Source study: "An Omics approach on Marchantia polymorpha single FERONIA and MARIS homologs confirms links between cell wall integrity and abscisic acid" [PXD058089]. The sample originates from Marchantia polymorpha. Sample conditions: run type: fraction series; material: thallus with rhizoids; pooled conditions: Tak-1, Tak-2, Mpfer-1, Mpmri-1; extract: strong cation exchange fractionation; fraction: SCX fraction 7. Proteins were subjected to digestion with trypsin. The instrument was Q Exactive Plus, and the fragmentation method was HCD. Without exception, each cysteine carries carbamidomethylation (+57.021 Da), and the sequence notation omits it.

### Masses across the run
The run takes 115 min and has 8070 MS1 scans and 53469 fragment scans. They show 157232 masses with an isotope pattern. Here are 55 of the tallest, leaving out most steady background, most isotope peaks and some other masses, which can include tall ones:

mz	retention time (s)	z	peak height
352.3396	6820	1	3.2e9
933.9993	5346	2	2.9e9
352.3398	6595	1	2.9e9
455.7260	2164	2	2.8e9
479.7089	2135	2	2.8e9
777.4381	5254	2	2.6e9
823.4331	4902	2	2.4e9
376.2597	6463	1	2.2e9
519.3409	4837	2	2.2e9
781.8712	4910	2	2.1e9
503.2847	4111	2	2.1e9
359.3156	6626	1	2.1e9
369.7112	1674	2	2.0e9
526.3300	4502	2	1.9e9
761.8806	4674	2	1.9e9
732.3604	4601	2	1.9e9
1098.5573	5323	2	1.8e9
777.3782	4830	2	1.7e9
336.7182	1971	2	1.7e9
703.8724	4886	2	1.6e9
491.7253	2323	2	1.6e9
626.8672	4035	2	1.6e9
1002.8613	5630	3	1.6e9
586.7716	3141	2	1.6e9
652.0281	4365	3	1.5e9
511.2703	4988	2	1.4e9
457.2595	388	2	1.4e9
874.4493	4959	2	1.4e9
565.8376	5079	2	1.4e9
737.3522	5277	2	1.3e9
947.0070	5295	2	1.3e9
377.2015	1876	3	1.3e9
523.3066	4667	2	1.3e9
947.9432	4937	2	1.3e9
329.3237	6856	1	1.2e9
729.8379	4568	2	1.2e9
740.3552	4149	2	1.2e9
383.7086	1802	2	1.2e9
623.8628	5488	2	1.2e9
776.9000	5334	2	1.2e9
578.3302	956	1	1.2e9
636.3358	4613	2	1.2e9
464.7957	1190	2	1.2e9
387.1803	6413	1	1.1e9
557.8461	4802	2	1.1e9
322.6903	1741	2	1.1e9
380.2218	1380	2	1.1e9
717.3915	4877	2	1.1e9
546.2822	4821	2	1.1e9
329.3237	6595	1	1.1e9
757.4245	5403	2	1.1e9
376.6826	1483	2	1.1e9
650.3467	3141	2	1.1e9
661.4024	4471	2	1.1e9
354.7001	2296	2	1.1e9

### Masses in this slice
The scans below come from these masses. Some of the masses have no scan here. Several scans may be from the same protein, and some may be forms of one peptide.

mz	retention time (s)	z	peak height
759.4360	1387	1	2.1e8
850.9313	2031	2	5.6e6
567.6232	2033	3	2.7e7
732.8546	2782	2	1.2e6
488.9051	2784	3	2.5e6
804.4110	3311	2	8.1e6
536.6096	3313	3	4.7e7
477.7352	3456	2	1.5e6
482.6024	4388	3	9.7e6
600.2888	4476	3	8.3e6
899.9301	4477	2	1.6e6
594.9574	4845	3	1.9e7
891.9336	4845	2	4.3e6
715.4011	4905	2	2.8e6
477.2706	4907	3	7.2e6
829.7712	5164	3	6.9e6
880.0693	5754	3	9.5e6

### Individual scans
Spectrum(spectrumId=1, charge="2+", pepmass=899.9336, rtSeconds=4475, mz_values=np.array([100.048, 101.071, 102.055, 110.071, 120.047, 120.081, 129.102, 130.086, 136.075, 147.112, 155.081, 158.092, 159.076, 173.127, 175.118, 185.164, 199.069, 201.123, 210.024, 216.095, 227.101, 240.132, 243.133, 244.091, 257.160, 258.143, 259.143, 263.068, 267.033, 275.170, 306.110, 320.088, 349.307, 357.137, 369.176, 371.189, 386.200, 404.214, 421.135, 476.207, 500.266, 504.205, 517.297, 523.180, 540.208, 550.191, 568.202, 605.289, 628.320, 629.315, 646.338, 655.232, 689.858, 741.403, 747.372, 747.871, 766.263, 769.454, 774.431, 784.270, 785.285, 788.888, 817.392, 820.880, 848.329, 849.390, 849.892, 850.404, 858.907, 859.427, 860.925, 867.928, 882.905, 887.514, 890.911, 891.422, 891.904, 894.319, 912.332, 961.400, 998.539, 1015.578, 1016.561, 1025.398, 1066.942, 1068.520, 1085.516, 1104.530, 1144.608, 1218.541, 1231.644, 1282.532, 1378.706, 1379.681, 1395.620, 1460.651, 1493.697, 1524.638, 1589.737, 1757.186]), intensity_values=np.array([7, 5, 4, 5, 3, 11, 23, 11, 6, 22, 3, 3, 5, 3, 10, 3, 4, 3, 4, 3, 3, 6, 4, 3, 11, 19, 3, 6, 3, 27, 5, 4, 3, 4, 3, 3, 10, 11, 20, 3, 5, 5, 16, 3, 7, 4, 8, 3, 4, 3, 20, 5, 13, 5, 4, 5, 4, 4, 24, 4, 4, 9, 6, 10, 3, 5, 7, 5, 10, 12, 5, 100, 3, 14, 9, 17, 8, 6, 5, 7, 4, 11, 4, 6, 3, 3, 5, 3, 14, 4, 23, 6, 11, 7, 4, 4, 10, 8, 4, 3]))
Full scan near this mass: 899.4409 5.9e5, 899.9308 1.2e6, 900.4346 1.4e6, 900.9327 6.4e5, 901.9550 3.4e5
Explained peaks: immonium Q (101.071) | immonium E (102.055) | immonium F (120.081) | y1-18 (129.102) | y1-17 (130.086) | y1 (147.112) | b2 (159.076) | int(EL) (243.133) | y2-18 (257.160) | y2-17 (258.143) | int(M[+15.9949]D) (263.068) | y2 (275.170) | b3 (306.110) | int(GM[+15.9949]D) (320.088) | b4-64 (357.137) | int(EQI) (371.189) | y3-18 (386.200) | y3 (404.214) | b4 (421.135) | y4-17 (500.266) | b5-64 (504.205) | y4 (517.297) | a5 (540.208) | b5-18 (550.191) | b5 (568.202) | y5-18 (628.320) | y5-17 (629.315) | y5 (646.338) | b6 (655.232) | y11(2+) (689.858) | y12(2+) (747.372) | y12(2+) 13C (747.871) | b7-18 (766.263) | y6 (774.431) | b7 (784.270) | y13-64(2+) (788.888) | y13(2+) (820.880) | y14(2+) (849.390) | y14(2+) 13C (849.892) | precursor-64(2+) (867.928) | y7 (887.514) | precursor-18(2+) (890.911) | precursor-17(2+) (891.422) | b8-18 (894.319) | b8 (912.332) | y8-17 (998.539) | y8 (1015.578) | b9 (1025.398) | y9 (1144.608) | y10 (1231.644) | b11 (1282.532) | y11 (1378.706) | b12 (1395.620)
Top candidate: TGM[+15.9949]DFSEQIKELEQK (confidence 0.99)
Source protein: acetyl-CoA carboxytransferase (AXG93_223s1210, A0A176W7B8)

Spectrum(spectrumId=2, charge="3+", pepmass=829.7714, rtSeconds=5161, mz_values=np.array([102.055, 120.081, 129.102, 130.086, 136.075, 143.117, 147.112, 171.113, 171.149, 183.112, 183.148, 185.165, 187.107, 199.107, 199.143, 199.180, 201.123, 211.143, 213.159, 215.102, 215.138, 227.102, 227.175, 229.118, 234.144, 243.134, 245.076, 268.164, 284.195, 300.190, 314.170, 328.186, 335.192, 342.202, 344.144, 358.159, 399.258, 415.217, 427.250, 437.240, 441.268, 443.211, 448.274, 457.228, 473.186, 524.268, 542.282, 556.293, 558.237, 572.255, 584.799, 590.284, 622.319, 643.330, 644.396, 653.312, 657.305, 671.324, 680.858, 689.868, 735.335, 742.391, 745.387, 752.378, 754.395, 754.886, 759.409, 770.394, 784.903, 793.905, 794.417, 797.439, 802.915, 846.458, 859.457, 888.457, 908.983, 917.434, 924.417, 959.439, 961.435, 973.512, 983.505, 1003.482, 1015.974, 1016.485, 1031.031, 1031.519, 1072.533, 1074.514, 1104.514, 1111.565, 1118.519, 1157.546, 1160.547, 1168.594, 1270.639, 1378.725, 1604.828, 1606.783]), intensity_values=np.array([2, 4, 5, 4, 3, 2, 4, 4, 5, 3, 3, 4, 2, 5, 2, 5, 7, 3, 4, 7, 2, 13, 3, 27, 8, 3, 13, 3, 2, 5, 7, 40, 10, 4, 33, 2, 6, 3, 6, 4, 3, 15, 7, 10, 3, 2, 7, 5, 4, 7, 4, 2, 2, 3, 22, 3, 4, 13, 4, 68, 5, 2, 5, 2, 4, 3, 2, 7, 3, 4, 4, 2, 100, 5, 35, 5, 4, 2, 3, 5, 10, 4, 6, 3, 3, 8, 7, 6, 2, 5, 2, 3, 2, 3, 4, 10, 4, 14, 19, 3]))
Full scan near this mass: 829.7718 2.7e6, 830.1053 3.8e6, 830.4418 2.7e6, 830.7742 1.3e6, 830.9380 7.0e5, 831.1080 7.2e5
Explained peaks: immonium E (102.055) | y1-18 (129.102) | y1-17 (130.086) | int(LG-28) (143.117) | y1 (147.112) | int(LG) (171.113) | int(VV-28) (171.149) | int(IP-28) (183.148) | int(VI-28) (185.165) | int(DV-28) (187.107) | int(PE-28) (199.107) | int(VV) (199.143) | a2 (201.123) | int(IP) (211.143) | int(VI) (213.159) | int(DV) (215.102) | int(LT) (215.138) | int(PE) (227.102) | b2 (229.118) | y2 (234.144) | int(DE) (245.076) | int(PLG) (268.164) | a3 (300.190) | int(DVV) (314.170) | b3 (328.186) | y3 (335.192) | int(EVI) (342.202) | int(VDE) (344.144) | a4 (399.258) | y8-17(2+) (415.217) | b4 (427.250) | int(IPEP) (437.240) | int(VVDE) (443.211) | y4 (448.274) | int(DEVI) (457.228) | b5-18 (524.268) | b5 (542.282) | y11(2+) (556.293) | y12(2+) (584.799) | a6 (643.330) | y6 (644.396) | b6-18 (653.312) | b6 (671.324) | y14-18(2+) (680.858) | y14(2+) (689.868) | y7-17 (742.391) | y15-18(2+) (745.387) | b7-18 (752.378) | y15(2+) (754.395) | b7 (770.394) | y16-18(2+) (793.905) | y16(2+) (802.915) | y8 (846.458) | y17(2+) (859.457) | y18(2+) (908.983) | y19(2+) (973.512) | y9 (983.505) | y20(2+) (1031.031) | y11 (1111.565) | y12 (1168.594) | y14 (1378.725) | y16 (1604.828)
Top candidate: LDVVDEVIPEPLGGAHSDPVLTSK (confidence 0.99)
Source protein: acetyl-CoA carboxytransferase (AXG93_223s1210, A0A176W7B8)

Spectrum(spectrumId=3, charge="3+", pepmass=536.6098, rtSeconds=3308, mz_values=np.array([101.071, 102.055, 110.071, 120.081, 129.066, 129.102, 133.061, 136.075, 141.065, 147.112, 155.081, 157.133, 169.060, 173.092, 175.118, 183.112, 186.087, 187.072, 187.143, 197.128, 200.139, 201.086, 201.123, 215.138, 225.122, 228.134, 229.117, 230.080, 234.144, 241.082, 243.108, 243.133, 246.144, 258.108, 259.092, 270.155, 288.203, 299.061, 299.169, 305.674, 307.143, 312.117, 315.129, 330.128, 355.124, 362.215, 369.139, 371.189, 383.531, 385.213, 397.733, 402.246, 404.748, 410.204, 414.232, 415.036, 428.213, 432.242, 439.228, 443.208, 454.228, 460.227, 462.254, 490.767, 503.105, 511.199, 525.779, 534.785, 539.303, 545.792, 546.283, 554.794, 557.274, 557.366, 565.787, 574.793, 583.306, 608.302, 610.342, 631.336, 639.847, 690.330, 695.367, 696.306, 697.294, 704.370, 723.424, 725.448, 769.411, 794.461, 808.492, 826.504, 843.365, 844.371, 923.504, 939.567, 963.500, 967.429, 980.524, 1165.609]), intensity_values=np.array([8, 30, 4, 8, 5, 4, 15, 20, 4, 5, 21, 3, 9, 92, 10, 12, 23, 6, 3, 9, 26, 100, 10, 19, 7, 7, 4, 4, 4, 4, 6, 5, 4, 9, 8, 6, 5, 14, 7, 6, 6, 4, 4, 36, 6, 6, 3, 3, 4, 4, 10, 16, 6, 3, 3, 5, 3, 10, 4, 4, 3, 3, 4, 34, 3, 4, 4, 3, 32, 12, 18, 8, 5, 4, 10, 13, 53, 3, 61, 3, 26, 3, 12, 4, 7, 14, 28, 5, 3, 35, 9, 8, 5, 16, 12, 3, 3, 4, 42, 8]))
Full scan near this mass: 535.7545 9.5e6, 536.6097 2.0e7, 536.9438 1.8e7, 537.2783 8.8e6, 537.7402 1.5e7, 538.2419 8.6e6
Explained peaks: immonium Q (101.071) | immonium E (102.055) | immonium H (110.071) | int(GE-18) (169.060) | a2 (173.092) | y1 (175.118) | int(GQ) (186.087) | int(GE) (187.072) | int(NL-28) (200.139) | b2 (201.086) | int(EL-28) (215.138) | int(EL-18) (225.122) | int(NL) (228.134) | int(EE-18) (241.082) | int(GQG) (243.108) | int(EL) (243.133) | int(GEA) (258.108) | int(EE) (259.092) | y4(2+) (270.155) | y2 (288.203) | int(LGQ) (299.169) | y5(2+) (305.674) | b3-18 (312.117) | int(QGE) (315.129) | b3 (330.128) | y6(2+) (362.215) | int(GEAI) (371.189) | y7(2+) (397.733) | y3 (402.246) | int(ELGQ) (428.213) | b4 (443.208) | y8(2+) (462.254) | y9(2+) (490.767) | y4 (539.303) | y10-18(2+) (545.792) | y10-17(2+) (546.283) | y10(2+) (554.794) | y11-17(2+) (574.793) | y11(2+) (583.306) | y5 (610.342) | y12-17(2+) (631.336) | y12(2+) (639.847) | y13-18(2+) (695.367) | y13(2+) (704.370) | y6 (723.424) | y7 (794.461) | y8 (923.504) | y9-17 (963.500) | y9 (980.524) | y11 (1165.609)
Top candidate: AEELGQGEAIAHNLR (confidence 0.99)
Source protein: acetyl-CoA carboxytransferase (AXG93_223s1210, A0A176W7B8)

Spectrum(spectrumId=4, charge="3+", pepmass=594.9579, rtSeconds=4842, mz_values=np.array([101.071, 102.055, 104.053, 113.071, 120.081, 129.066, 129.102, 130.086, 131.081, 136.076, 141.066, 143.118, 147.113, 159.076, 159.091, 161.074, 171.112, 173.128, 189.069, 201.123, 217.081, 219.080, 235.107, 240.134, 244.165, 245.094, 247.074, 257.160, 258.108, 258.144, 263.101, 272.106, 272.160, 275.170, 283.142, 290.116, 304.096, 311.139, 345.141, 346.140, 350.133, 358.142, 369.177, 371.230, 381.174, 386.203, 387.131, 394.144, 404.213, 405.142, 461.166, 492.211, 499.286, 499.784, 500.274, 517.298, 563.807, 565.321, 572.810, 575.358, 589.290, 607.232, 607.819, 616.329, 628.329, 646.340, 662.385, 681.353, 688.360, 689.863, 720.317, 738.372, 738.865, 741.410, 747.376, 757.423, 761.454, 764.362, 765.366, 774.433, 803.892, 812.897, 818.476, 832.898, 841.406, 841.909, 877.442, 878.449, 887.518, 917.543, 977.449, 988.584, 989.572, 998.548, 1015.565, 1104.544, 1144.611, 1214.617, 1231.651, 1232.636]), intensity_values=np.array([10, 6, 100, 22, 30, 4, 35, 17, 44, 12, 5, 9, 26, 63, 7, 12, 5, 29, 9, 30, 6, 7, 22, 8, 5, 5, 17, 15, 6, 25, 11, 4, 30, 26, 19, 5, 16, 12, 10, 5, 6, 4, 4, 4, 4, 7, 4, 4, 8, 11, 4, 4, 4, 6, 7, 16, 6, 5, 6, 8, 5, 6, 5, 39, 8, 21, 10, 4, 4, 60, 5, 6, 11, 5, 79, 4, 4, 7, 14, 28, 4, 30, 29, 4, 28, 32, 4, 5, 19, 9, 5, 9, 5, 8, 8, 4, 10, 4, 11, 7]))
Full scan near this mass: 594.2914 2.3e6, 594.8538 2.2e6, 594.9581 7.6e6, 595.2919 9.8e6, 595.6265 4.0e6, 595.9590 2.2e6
Compared with scan 1, this peptide measures about 16.00 Da lighter. Shared peaks include scan 1's y4, y5, y6, y7, y9, y10, y11(2+) and y12(2+). Moved by the same mass, divided by the ion's charge: scan 1's b3 to 290.116, b4 to 405.142, y13(2+) to 812.897, y14(2+) to 841.406.
Explained peaks: immonium Q (101.071) | immonium E (102.055) | immonium M (104.053) | immonium F (120.081) | y1-18 (129.102) | y1-17 (130.086) | a2 (131.081) | b2-18 (141.066) | y1 (147.113) | b2 (159.076) | int(GM-28) (161.074) | int(GM) (189.069) | int(SE) (217.081) | int(MD-28) (219.080) | int(FS) (235.107) | int(MD) (247.074) | y2-18 (257.160) | int(EQ) (258.108) | y2-17 (258.144) | int(DF) (263.101) | b3-18 (272.106) | y2 (275.170) | b3 (290.116) | int(GMD) (304.096) | int(SEQ) (345.141) | int(DFS) (350.133) | int(IKE) (371.230) | y3-18 (386.203) | b4-18 (387.131) | int(MDF) (394.144) | y3 (404.213) | b4 (405.142) | int(FSEQ) (492.211) | y4-18 (499.286) | y4-17 (500.274) | y4 (517.298) | y9-18(2+) (563.807) | y9(2+) (572.810) | y10-17(2+) (607.819) | y10(2+) (616.329) | y5-18 (628.329) | y5 (646.340) | y11-17(2+) (681.353) | y11(2+) (689.863) | y12-18(2+) (738.372) | y12-17(2+) (738.865) | y12(2+) (747.376) | y6 (774.433) | y13-18(2+) (803.892) | y13(2+) (812.897) | y14-17(2+) (832.898) | y14(2+) (841.406) | y14(2+) 13C (841.909) | y7 (887.518) | y8-17 (998.548) | y9 (1144.611) | y10-17 (1214.617) | y10 (1231.651)
Top candidate: TGMDFSEQIKELEQK (confidence 0.99)
Source protein: acetyl-CoA carboxytransferase (AXG93_223s1210, A0A176W7B8)

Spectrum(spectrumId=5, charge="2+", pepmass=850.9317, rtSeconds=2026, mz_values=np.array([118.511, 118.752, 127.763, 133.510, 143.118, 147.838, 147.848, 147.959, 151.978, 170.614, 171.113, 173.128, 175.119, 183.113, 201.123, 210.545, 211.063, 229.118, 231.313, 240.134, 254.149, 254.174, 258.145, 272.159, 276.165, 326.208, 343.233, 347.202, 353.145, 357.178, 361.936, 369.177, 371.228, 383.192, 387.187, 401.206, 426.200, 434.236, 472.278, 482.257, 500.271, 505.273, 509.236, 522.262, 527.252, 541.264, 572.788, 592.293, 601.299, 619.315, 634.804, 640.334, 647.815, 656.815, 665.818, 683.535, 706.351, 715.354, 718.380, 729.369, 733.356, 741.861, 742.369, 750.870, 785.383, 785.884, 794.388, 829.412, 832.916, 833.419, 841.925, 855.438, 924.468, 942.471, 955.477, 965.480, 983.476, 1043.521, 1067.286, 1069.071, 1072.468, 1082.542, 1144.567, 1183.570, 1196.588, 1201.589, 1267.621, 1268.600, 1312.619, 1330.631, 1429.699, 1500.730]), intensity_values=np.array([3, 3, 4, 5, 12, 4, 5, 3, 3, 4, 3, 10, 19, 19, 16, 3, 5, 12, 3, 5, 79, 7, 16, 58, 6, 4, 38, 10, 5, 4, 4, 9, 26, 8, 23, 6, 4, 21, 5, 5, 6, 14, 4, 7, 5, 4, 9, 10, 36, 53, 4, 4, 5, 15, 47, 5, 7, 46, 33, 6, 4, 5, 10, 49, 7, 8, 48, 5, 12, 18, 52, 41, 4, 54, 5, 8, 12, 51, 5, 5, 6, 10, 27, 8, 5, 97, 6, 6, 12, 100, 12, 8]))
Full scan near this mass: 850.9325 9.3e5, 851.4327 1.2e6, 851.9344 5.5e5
Explained peaks: int(AV-28) (143.118) | int(AV) (171.113) | a2 (173.128) | y1 (175.119) | b2-18 (183.113) | b2 (201.123) | int(VE) (229.118) | int(SAV-18) (240.134) | b3-18 (254.149) | int(SAV) (258.145) | b3 (272.159) | y2 (276.165) | a4 (343.233) | y3 (347.202) | int(AVEG) (357.178) | b4 (371.228) | int(SAVE) (387.187) | y4 (434.236) | a5 (472.278) | b5-18 (482.257) | b5 (500.271) | y5 (505.273) | y10(2+) (522.262) | y11(2+) (572.788) | y12-18(2+) (592.293) | y12(2+) (601.299) | y6 (619.315) | b7-18 (640.334) | y13-18(2+) (656.815) | y13(2+) (665.818) | y14-18(2+) (706.351) | y14(2+) (715.354) | y7 (718.380) | y15-18(2+) (741.861) | y15(2+) (750.870) | y16-18(2+) (785.383) | y16-18(2+) 13C (785.884) | y16(2+) (794.388) | precursor-18(2+) (841.925) | y8 (855.438) | y9-18 (924.468) | y9 (942.471) | a10 (955.477) | b10 (983.476) | y10 (1043.521) | b11 (1082.542) | y11 (1144.567) | y12-18 (1183.570) | b12 (1196.588) | y12 (1201.589) | b13 (1267.621) | y13-18 (1312.619) | y13 (1330.631) | y14 (1429.699) | y15 (1500.730)
Top candidate: ISAVEGTTSHVNASATR (confidence 0.99)
Source protein: acetyl-CoA carboxytransferase (AXG93_223s1210, A0A176W7B8)

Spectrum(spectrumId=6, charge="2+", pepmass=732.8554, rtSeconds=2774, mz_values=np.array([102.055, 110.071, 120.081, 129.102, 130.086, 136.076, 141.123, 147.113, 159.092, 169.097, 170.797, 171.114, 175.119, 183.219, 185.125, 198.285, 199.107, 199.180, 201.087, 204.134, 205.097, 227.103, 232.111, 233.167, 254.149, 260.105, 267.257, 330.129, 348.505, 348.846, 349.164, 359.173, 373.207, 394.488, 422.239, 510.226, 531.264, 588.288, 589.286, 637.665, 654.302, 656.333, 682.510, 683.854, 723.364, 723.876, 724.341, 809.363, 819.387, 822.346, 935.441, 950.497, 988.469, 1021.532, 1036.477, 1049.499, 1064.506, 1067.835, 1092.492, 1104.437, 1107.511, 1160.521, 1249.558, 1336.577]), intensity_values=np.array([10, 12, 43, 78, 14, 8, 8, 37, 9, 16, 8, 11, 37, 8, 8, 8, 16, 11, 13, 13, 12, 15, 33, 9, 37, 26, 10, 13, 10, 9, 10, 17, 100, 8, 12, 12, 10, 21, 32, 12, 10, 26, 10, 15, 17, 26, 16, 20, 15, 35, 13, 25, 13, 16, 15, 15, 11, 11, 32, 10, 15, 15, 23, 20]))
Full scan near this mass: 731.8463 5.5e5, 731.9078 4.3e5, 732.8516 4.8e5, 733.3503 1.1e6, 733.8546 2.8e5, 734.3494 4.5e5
Explained peaks: immonium E (102.055) | y1-18 (129.102) | y1-17 (130.086) | immonium Y (136.076) | y1 (147.113) | immonium W (159.092) | b2-17 (199.107) | y3 (373.207) | y5 (656.333) | precursor-17(2+) (724.341) | b7 (809.363) | y6 (819.387) | y8 (1049.499) | a9 (1064.506) | b9 (1092.492) | y9-18 (1160.521) | y10 (1249.558) | y11 (1336.577)
Top candidate: KSAETEYPWPEK (confidence 0.90)
Source protein: acetyl-CoA carboxytransferase (AXG93_223s1210, A0A176W7B8)

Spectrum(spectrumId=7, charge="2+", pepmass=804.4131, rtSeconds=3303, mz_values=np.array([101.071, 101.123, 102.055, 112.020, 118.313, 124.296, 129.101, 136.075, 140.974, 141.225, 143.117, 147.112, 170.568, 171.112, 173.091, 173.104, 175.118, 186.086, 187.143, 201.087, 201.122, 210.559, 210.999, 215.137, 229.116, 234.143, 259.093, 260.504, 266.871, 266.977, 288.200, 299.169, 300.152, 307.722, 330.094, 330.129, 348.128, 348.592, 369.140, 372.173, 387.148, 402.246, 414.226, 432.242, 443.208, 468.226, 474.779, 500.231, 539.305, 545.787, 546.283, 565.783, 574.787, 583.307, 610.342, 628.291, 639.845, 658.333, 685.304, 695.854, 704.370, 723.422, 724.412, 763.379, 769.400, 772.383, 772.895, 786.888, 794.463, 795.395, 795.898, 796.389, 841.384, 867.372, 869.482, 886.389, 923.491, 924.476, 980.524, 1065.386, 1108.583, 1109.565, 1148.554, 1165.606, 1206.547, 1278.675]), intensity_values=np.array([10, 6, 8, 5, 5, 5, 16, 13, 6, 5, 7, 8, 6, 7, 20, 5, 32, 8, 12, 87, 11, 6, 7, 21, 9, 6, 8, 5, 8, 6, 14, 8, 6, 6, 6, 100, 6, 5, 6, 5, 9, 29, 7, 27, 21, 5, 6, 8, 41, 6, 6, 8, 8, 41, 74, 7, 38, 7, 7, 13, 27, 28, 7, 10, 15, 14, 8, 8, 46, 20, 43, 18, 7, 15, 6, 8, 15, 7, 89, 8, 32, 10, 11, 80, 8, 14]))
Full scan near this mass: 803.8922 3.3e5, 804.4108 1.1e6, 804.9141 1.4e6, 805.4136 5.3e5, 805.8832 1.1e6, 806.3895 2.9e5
Same neutral mass as scan 3, in a different charge state and at about the same time. The peaks in common include scan 3's y6, y7, y8, y9, y11, y11(2+), y12(2+) and y13(2+).
Explained peaks: immonium Q (101.071) | immonium E (102.055) | int(LG-28) (143.117) | int(LG) (171.112) | a2 (173.091) | y1 (175.118) | int(GQ) (186.086) | b2 (201.087) | int(EE) (259.093) | y2 (288.200) | int(LGQ) (299.169) | int(ELG) (300.152) | b3 (330.129) | int(EEL) (372.173) | y3 (402.246) | b4 (443.208) | b5 (500.231) | y4 (539.305) | y10-18(2+) (545.787) | y10-17(2+) (546.283) | y11-17(2+) (574.787) | y11(2+) (583.307) | y5 (610.342) | b6 (628.291) | y12(2+) (639.845) | b7 (685.304) | y13-17(2+) (695.854) | y13(2+) (704.370) | y6 (723.422) | y7 (794.463) | precursor-18(2+) (795.395) | precursor-17(2+) (795.898) | b9-18 (867.372) | y8 (923.491) | y9 (980.524) | y10 (1108.583) | y11 (1165.606) | y12 (1278.675)
Top candidate: AEELGQGEAIAHNLR (confidence 0.99)
Source protein: acetyl-CoA carboxytransferase (AXG93_223s1210, A0A176W7B8)

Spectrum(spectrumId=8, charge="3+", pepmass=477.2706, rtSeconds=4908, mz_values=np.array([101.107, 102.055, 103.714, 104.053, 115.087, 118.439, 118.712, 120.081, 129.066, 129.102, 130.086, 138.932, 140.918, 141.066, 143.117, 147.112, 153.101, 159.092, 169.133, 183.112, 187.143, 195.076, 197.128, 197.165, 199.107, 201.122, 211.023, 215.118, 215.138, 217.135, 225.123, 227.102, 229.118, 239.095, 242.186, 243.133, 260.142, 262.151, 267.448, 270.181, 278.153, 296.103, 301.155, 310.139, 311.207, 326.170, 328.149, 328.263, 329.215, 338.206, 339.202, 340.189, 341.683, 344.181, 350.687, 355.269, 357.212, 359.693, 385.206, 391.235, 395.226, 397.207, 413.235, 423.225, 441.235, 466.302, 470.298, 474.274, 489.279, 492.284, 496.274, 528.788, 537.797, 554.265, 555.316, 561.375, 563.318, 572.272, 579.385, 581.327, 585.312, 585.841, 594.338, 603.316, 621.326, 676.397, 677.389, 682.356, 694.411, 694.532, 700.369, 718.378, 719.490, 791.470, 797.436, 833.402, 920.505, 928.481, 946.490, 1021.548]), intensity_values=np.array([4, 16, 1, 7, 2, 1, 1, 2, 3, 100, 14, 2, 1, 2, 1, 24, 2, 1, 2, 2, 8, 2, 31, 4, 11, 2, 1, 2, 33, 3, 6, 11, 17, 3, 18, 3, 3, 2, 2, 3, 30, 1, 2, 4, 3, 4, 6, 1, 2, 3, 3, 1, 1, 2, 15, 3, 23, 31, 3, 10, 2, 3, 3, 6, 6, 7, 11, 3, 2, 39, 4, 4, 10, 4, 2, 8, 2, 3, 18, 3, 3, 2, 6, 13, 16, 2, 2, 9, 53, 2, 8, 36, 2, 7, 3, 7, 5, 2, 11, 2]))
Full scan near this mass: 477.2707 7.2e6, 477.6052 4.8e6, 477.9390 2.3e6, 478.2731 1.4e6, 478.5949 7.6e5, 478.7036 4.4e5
Explained peaks: immonium K (101.107) | a1 (102.055) | immonium M (104.053) | y1-18 (129.102) | y1-17 (130.086) | y1 (147.112) | int(PE-28) (199.107) | int(LD-28) (201.122) | a2 (215.138) | b2-18 (225.123) | int(PE) (227.102) | int(LD) (229.118) | int(LK) (242.186) | b2 (243.133) | y2-18 (260.142) | y2 (278.153) | int(PET-18) (310.139) | int(LDP) (326.170) | int(PET) (328.149) | b3-18 (338.206) | int(ETL) (344.181) | y6-18(2+) (350.687) | int(LLK) (355.269) | int(KLD) (357.212) | y6(2+) (359.693) | y3 (391.235) | int(PETL) (441.235) | b4-18 (466.302) | int(LKLD) (470.298) | y4-18 (474.274) | y4 (492.284) | y9-18(2+) (528.788) | y9(2+) (537.797) | int(PETLM) (572.272) | b5-18 (579.385) | y10(2+) (594.338) | y5-18 (603.316) | y5 (621.326) | b6-18 (694.411) | y6-18 (700.369) | y6 (718.378) | b7-18 (791.470) | y7 (833.402) | b8-18 (920.505) | y8-18 (928.481) | y8 (946.490) | b9-18 (1021.548)
Top candidate: ELLKLDPETLMK (confidence 0.99)
Source protein: acetyl-CoA carboxytransferase (AXG93_223s1210, A0A176W7B8)

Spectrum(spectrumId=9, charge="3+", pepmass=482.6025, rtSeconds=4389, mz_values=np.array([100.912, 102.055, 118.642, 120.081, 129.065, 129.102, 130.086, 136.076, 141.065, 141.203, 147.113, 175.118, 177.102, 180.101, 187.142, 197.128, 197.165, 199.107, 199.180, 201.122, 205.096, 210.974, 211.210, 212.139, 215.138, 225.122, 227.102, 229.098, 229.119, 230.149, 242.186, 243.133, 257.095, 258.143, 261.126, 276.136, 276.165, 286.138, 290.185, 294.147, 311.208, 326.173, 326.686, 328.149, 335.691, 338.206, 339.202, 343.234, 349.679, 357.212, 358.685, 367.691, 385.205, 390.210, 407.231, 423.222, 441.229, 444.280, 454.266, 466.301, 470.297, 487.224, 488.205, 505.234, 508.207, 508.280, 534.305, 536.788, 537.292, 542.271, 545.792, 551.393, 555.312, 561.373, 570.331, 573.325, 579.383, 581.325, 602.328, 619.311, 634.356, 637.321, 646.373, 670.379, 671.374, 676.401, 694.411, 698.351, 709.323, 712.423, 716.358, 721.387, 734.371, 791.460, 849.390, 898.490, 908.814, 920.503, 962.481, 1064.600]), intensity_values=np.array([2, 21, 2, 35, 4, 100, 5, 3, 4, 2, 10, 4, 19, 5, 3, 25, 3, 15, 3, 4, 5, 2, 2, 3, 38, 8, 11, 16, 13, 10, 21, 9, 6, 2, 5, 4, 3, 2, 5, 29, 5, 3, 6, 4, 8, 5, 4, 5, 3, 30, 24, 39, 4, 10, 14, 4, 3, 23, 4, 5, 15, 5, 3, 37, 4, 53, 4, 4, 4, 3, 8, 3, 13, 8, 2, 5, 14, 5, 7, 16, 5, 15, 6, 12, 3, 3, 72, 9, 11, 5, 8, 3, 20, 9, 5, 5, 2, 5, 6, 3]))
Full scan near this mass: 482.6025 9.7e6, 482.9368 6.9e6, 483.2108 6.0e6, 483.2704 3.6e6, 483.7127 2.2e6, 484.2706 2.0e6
Relative to scan 8, the neutral mass is about 16.00 Da heavier. Recurring here: that scan's b2 and y1. Moved by the same mass: that scan's y2 to 294.147, y3 to 407.231, y4 to 508.280, y5 to 637.321, y6 to 734.371.
Explained peaks: a1 (102.055) | y1-18 (129.102) | y1-17 (130.086) | y1 (147.113) | int(PE-28) (199.107) | int(LD-28) (201.122) | a2 (215.138) | b2-18 (225.122) | int(PE) (227.102) | int(LD) (229.119) | y2-64 (230.149) | int(LK) (242.186) | b2 (243.133) | int(LM[+15.9949]) (261.126) | y2-18 (276.136) | y2 (294.147) | int(PET) (328.149) | y6-64(2+) (335.691) | b3-18 (338.206) | y3-64 (343.234) | int(KLD) (357.212) | y6-18(2+) (358.685) | y6(2+) (367.691) | y3-17 (390.210) | y3 (407.231) | int(PETL) (441.229) | y4-64 (444.280) | int(KLDP) (454.266) | b4-18 (466.301) | int(LKLD) (470.297) | y4 (508.280) | y9-18(2+) (536.788) | y9-18(2+) 13C (537.292) | y9(2+) (545.792) | y10-64(2+) (570.331) | y5-64 (573.325) | b5-18 (579.383) | y10(2+) (602.328) | y5-18 (619.311) | y5 (637.321) | y6-64 (670.379) | b6-18 (694.411) | b6 (712.423) | y6-18 (716.358) | y6 (734.371) | b7-18 (791.460) | y7 (849.390) | y8-64 (898.490) | b8-18 (920.503) | y8 (962.481)
Top candidate: ELLKLDPETLM[+15.9949]K (confidence 0.99)
Source protein: acetyl-CoA carboxytransferase (AXG93_223s1210, A0A176W7B8)

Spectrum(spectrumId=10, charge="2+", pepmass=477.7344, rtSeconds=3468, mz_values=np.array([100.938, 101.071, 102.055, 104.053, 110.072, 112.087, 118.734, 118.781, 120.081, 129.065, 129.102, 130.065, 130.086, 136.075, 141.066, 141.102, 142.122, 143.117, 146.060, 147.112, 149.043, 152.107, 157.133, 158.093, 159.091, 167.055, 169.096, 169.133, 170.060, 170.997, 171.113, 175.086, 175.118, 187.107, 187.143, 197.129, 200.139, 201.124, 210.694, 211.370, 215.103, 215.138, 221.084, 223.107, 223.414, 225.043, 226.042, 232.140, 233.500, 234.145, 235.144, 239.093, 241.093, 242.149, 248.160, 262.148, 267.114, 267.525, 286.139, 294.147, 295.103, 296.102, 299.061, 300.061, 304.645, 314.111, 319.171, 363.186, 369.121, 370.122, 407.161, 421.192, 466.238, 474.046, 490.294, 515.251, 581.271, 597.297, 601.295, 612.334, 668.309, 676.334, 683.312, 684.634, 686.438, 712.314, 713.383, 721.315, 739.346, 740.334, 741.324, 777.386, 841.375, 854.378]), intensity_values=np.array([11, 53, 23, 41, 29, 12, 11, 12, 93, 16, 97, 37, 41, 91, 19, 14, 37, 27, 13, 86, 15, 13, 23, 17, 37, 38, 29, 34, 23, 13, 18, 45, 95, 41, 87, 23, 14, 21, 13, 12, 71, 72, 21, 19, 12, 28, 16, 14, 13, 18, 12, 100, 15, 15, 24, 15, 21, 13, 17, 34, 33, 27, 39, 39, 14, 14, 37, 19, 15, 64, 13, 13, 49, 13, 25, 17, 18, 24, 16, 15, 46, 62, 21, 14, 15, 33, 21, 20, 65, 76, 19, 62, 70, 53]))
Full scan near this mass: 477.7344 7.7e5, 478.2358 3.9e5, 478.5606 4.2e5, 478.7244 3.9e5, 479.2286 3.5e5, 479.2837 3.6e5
Explained peaks: immonium E (102.055) | immonium M (104.053) | y1-18 (129.102) | y1-17 (130.086) | y1 (147.112) | a2 (187.143) | b2-18 (197.129) | b2 (215.138) | y2 (294.147) | y7(2+) (421.192) | y6-64 (676.334) | y5 (683.312) | y6 (740.334) | y7 (841.375)
Top candidate: ITGM[+15.9949]ELM[+15.9949]K (confidence 0.98)
Source protein: acetyl-CoA carboxytransferase (AXG93_223s1210, A0A176W7B8)

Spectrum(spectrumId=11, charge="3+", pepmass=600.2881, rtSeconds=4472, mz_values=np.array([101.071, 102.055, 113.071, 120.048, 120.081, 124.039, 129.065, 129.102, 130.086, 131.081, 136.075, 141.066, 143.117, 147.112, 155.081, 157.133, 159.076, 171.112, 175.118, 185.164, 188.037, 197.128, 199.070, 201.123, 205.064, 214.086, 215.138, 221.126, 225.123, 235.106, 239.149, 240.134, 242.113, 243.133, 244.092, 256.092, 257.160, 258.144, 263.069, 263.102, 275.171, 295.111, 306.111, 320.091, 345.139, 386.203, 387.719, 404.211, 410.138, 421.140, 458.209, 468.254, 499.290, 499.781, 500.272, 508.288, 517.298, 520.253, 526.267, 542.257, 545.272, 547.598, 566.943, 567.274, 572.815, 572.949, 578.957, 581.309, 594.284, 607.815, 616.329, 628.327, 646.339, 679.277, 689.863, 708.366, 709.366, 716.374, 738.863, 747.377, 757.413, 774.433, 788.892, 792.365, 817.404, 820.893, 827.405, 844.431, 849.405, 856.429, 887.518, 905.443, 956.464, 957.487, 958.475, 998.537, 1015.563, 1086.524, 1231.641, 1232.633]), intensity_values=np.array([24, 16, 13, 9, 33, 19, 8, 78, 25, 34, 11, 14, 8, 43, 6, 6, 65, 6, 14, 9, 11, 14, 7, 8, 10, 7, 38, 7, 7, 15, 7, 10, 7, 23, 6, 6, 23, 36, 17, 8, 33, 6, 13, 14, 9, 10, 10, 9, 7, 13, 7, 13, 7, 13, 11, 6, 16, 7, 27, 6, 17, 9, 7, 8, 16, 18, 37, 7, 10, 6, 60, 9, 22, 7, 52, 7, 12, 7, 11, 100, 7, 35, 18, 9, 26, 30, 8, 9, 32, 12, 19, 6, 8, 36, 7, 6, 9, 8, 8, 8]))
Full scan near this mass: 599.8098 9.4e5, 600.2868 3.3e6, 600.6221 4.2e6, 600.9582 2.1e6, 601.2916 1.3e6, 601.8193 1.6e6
Same neutral mass as scan 1, at another charge and at about the same time. The peaks in common include scan 1's y5, y6, y7, y10, y11(2+), y12(2+), y13(2+) and y14(2+).
Explained peaks: immonium Q (101.071) | immonium E (102.055) | immonium F (120.081) | y1-18 (129.102) | y1-17 (130.086) | a2 (131.081) | b2-18 (141.066) | y1 (147.112) | b2 (159.076) | int(GM[+15.9949]) (205.064) | int(EL-28) (215.138) | int(EL-18) (225.123) | int(FS) (235.106) | b3-64 (242.113) | int(EL) (243.133) | y2-18 (257.160) | y2-17 (258.144) | int(M[+15.9949]D) (263.069) | int(DF) (263.102) | y2 (275.171) | b3 (306.111) | int(GM[+15.9949]D) (320.091) | int(SEQ) (345.139) | y3-18 (386.203) | y6(2+) (387.719) | y3 (404.211) | int(M[+15.9949]DF) (410.138) | b4 (421.140) | y4-18 (499.290) | y8-17(2+) (499.781) | y4-17 (500.272) | y8(2+) (508.288) | y4 (517.298) | y13(3+) (547.598) | y9(2+) (572.815) | precursor-64(3+) (578.957) | precursor-18(3+) (594.284) | y10-17(2+) (607.815) | y10(2+) (616.329) | y5-18 (628.327) | y5 (646.339) | y11(2+) (689.863) | y12-17(2+) (738.863) | y12(2+) (747.377) | y6-17 (757.413) | y6 (774.433) | y13-64(2+) (788.892) | y14-64(2+) (817.404) | y13(2+) (820.893) | y14(2+) (849.405) | y7 (887.518) | y10 (1231.641)
Top candidate: TGM[+15.9949]DFSEQIKELEQK (confidence 0.99)
Source protein: acetyl-CoA carboxytransferase (AXG93_223s1210, A0A176W7B8)

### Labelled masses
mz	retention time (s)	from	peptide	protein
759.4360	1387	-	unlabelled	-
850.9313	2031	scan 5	ISAVEGTTSHVNASATR	acetyl-CoA carboxytransferase (A0A176W7B8)
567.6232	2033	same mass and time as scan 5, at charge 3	ISAVEGTTSHVNASATR	acetyl-CoA carboxytransferase (A0A176W7B8)
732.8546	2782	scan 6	KSAETEYPWPEK	acetyl-CoA carboxytransferase (A0A176W7B8)
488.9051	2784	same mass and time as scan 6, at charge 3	KSAETEYPWPEK	acetyl-CoA carboxytransferase (A0A176W7B8)
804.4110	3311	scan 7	AEELGQGEAIAHNLR	acetyl-CoA carboxytransferase (A0A176W7B8)
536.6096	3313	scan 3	AEELGQGEAIAHNLR	acetyl-CoA carboxytransferase (A0A176W7B8)
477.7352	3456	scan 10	ITGM[+15.9949]ELM[+15.9949]K	acetyl-CoA carboxytransferase (A0A176W7B8)
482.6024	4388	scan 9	ELLKLDPETLM[+15.9949]K	acetyl-CoA carboxytransferase (A0A176W7B8)
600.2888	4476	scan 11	TGM[+15.9949]DFSEQIKELEQK	acetyl-CoA carboxytransferase (A0A176W7B8)
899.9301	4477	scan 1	TGM[+15.9949]DFSEQIKELEQK	acetyl-CoA carboxytransferase (A0A176W7B8)
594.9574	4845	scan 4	TGMDFSEQIKELEQK	acetyl-CoA carboxytransferase (A0A176W7B8)
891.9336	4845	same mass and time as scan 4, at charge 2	TGMDFSEQIKELEQK	acetyl-CoA carboxytransferase (A0A176W7B8)
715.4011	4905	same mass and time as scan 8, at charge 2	ELLKLDPETLMK	acetyl-CoA carboxytransferase (A0A176W7B8)
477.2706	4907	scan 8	ELLKLDPETLMK	acetyl-CoA carboxytransferase (A0A176W7B8)
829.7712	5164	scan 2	LDVVDEVIPEPLGGAHSDPVLTSK	acetyl-CoA carboxytransferase (A0A176W7B8)
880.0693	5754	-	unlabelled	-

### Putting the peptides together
- Scans 1, 2, 3, 4, 5, 6, 7, 8, 9, 10 and 11: 7 peptides of acetyl-CoA carboxytransferase (AXG93_223s1210, A0A176W7B8). These scans cover residues 178-189, 240-254, 380-394, 461-492, 504-515 and 568-584 of its 587 residues.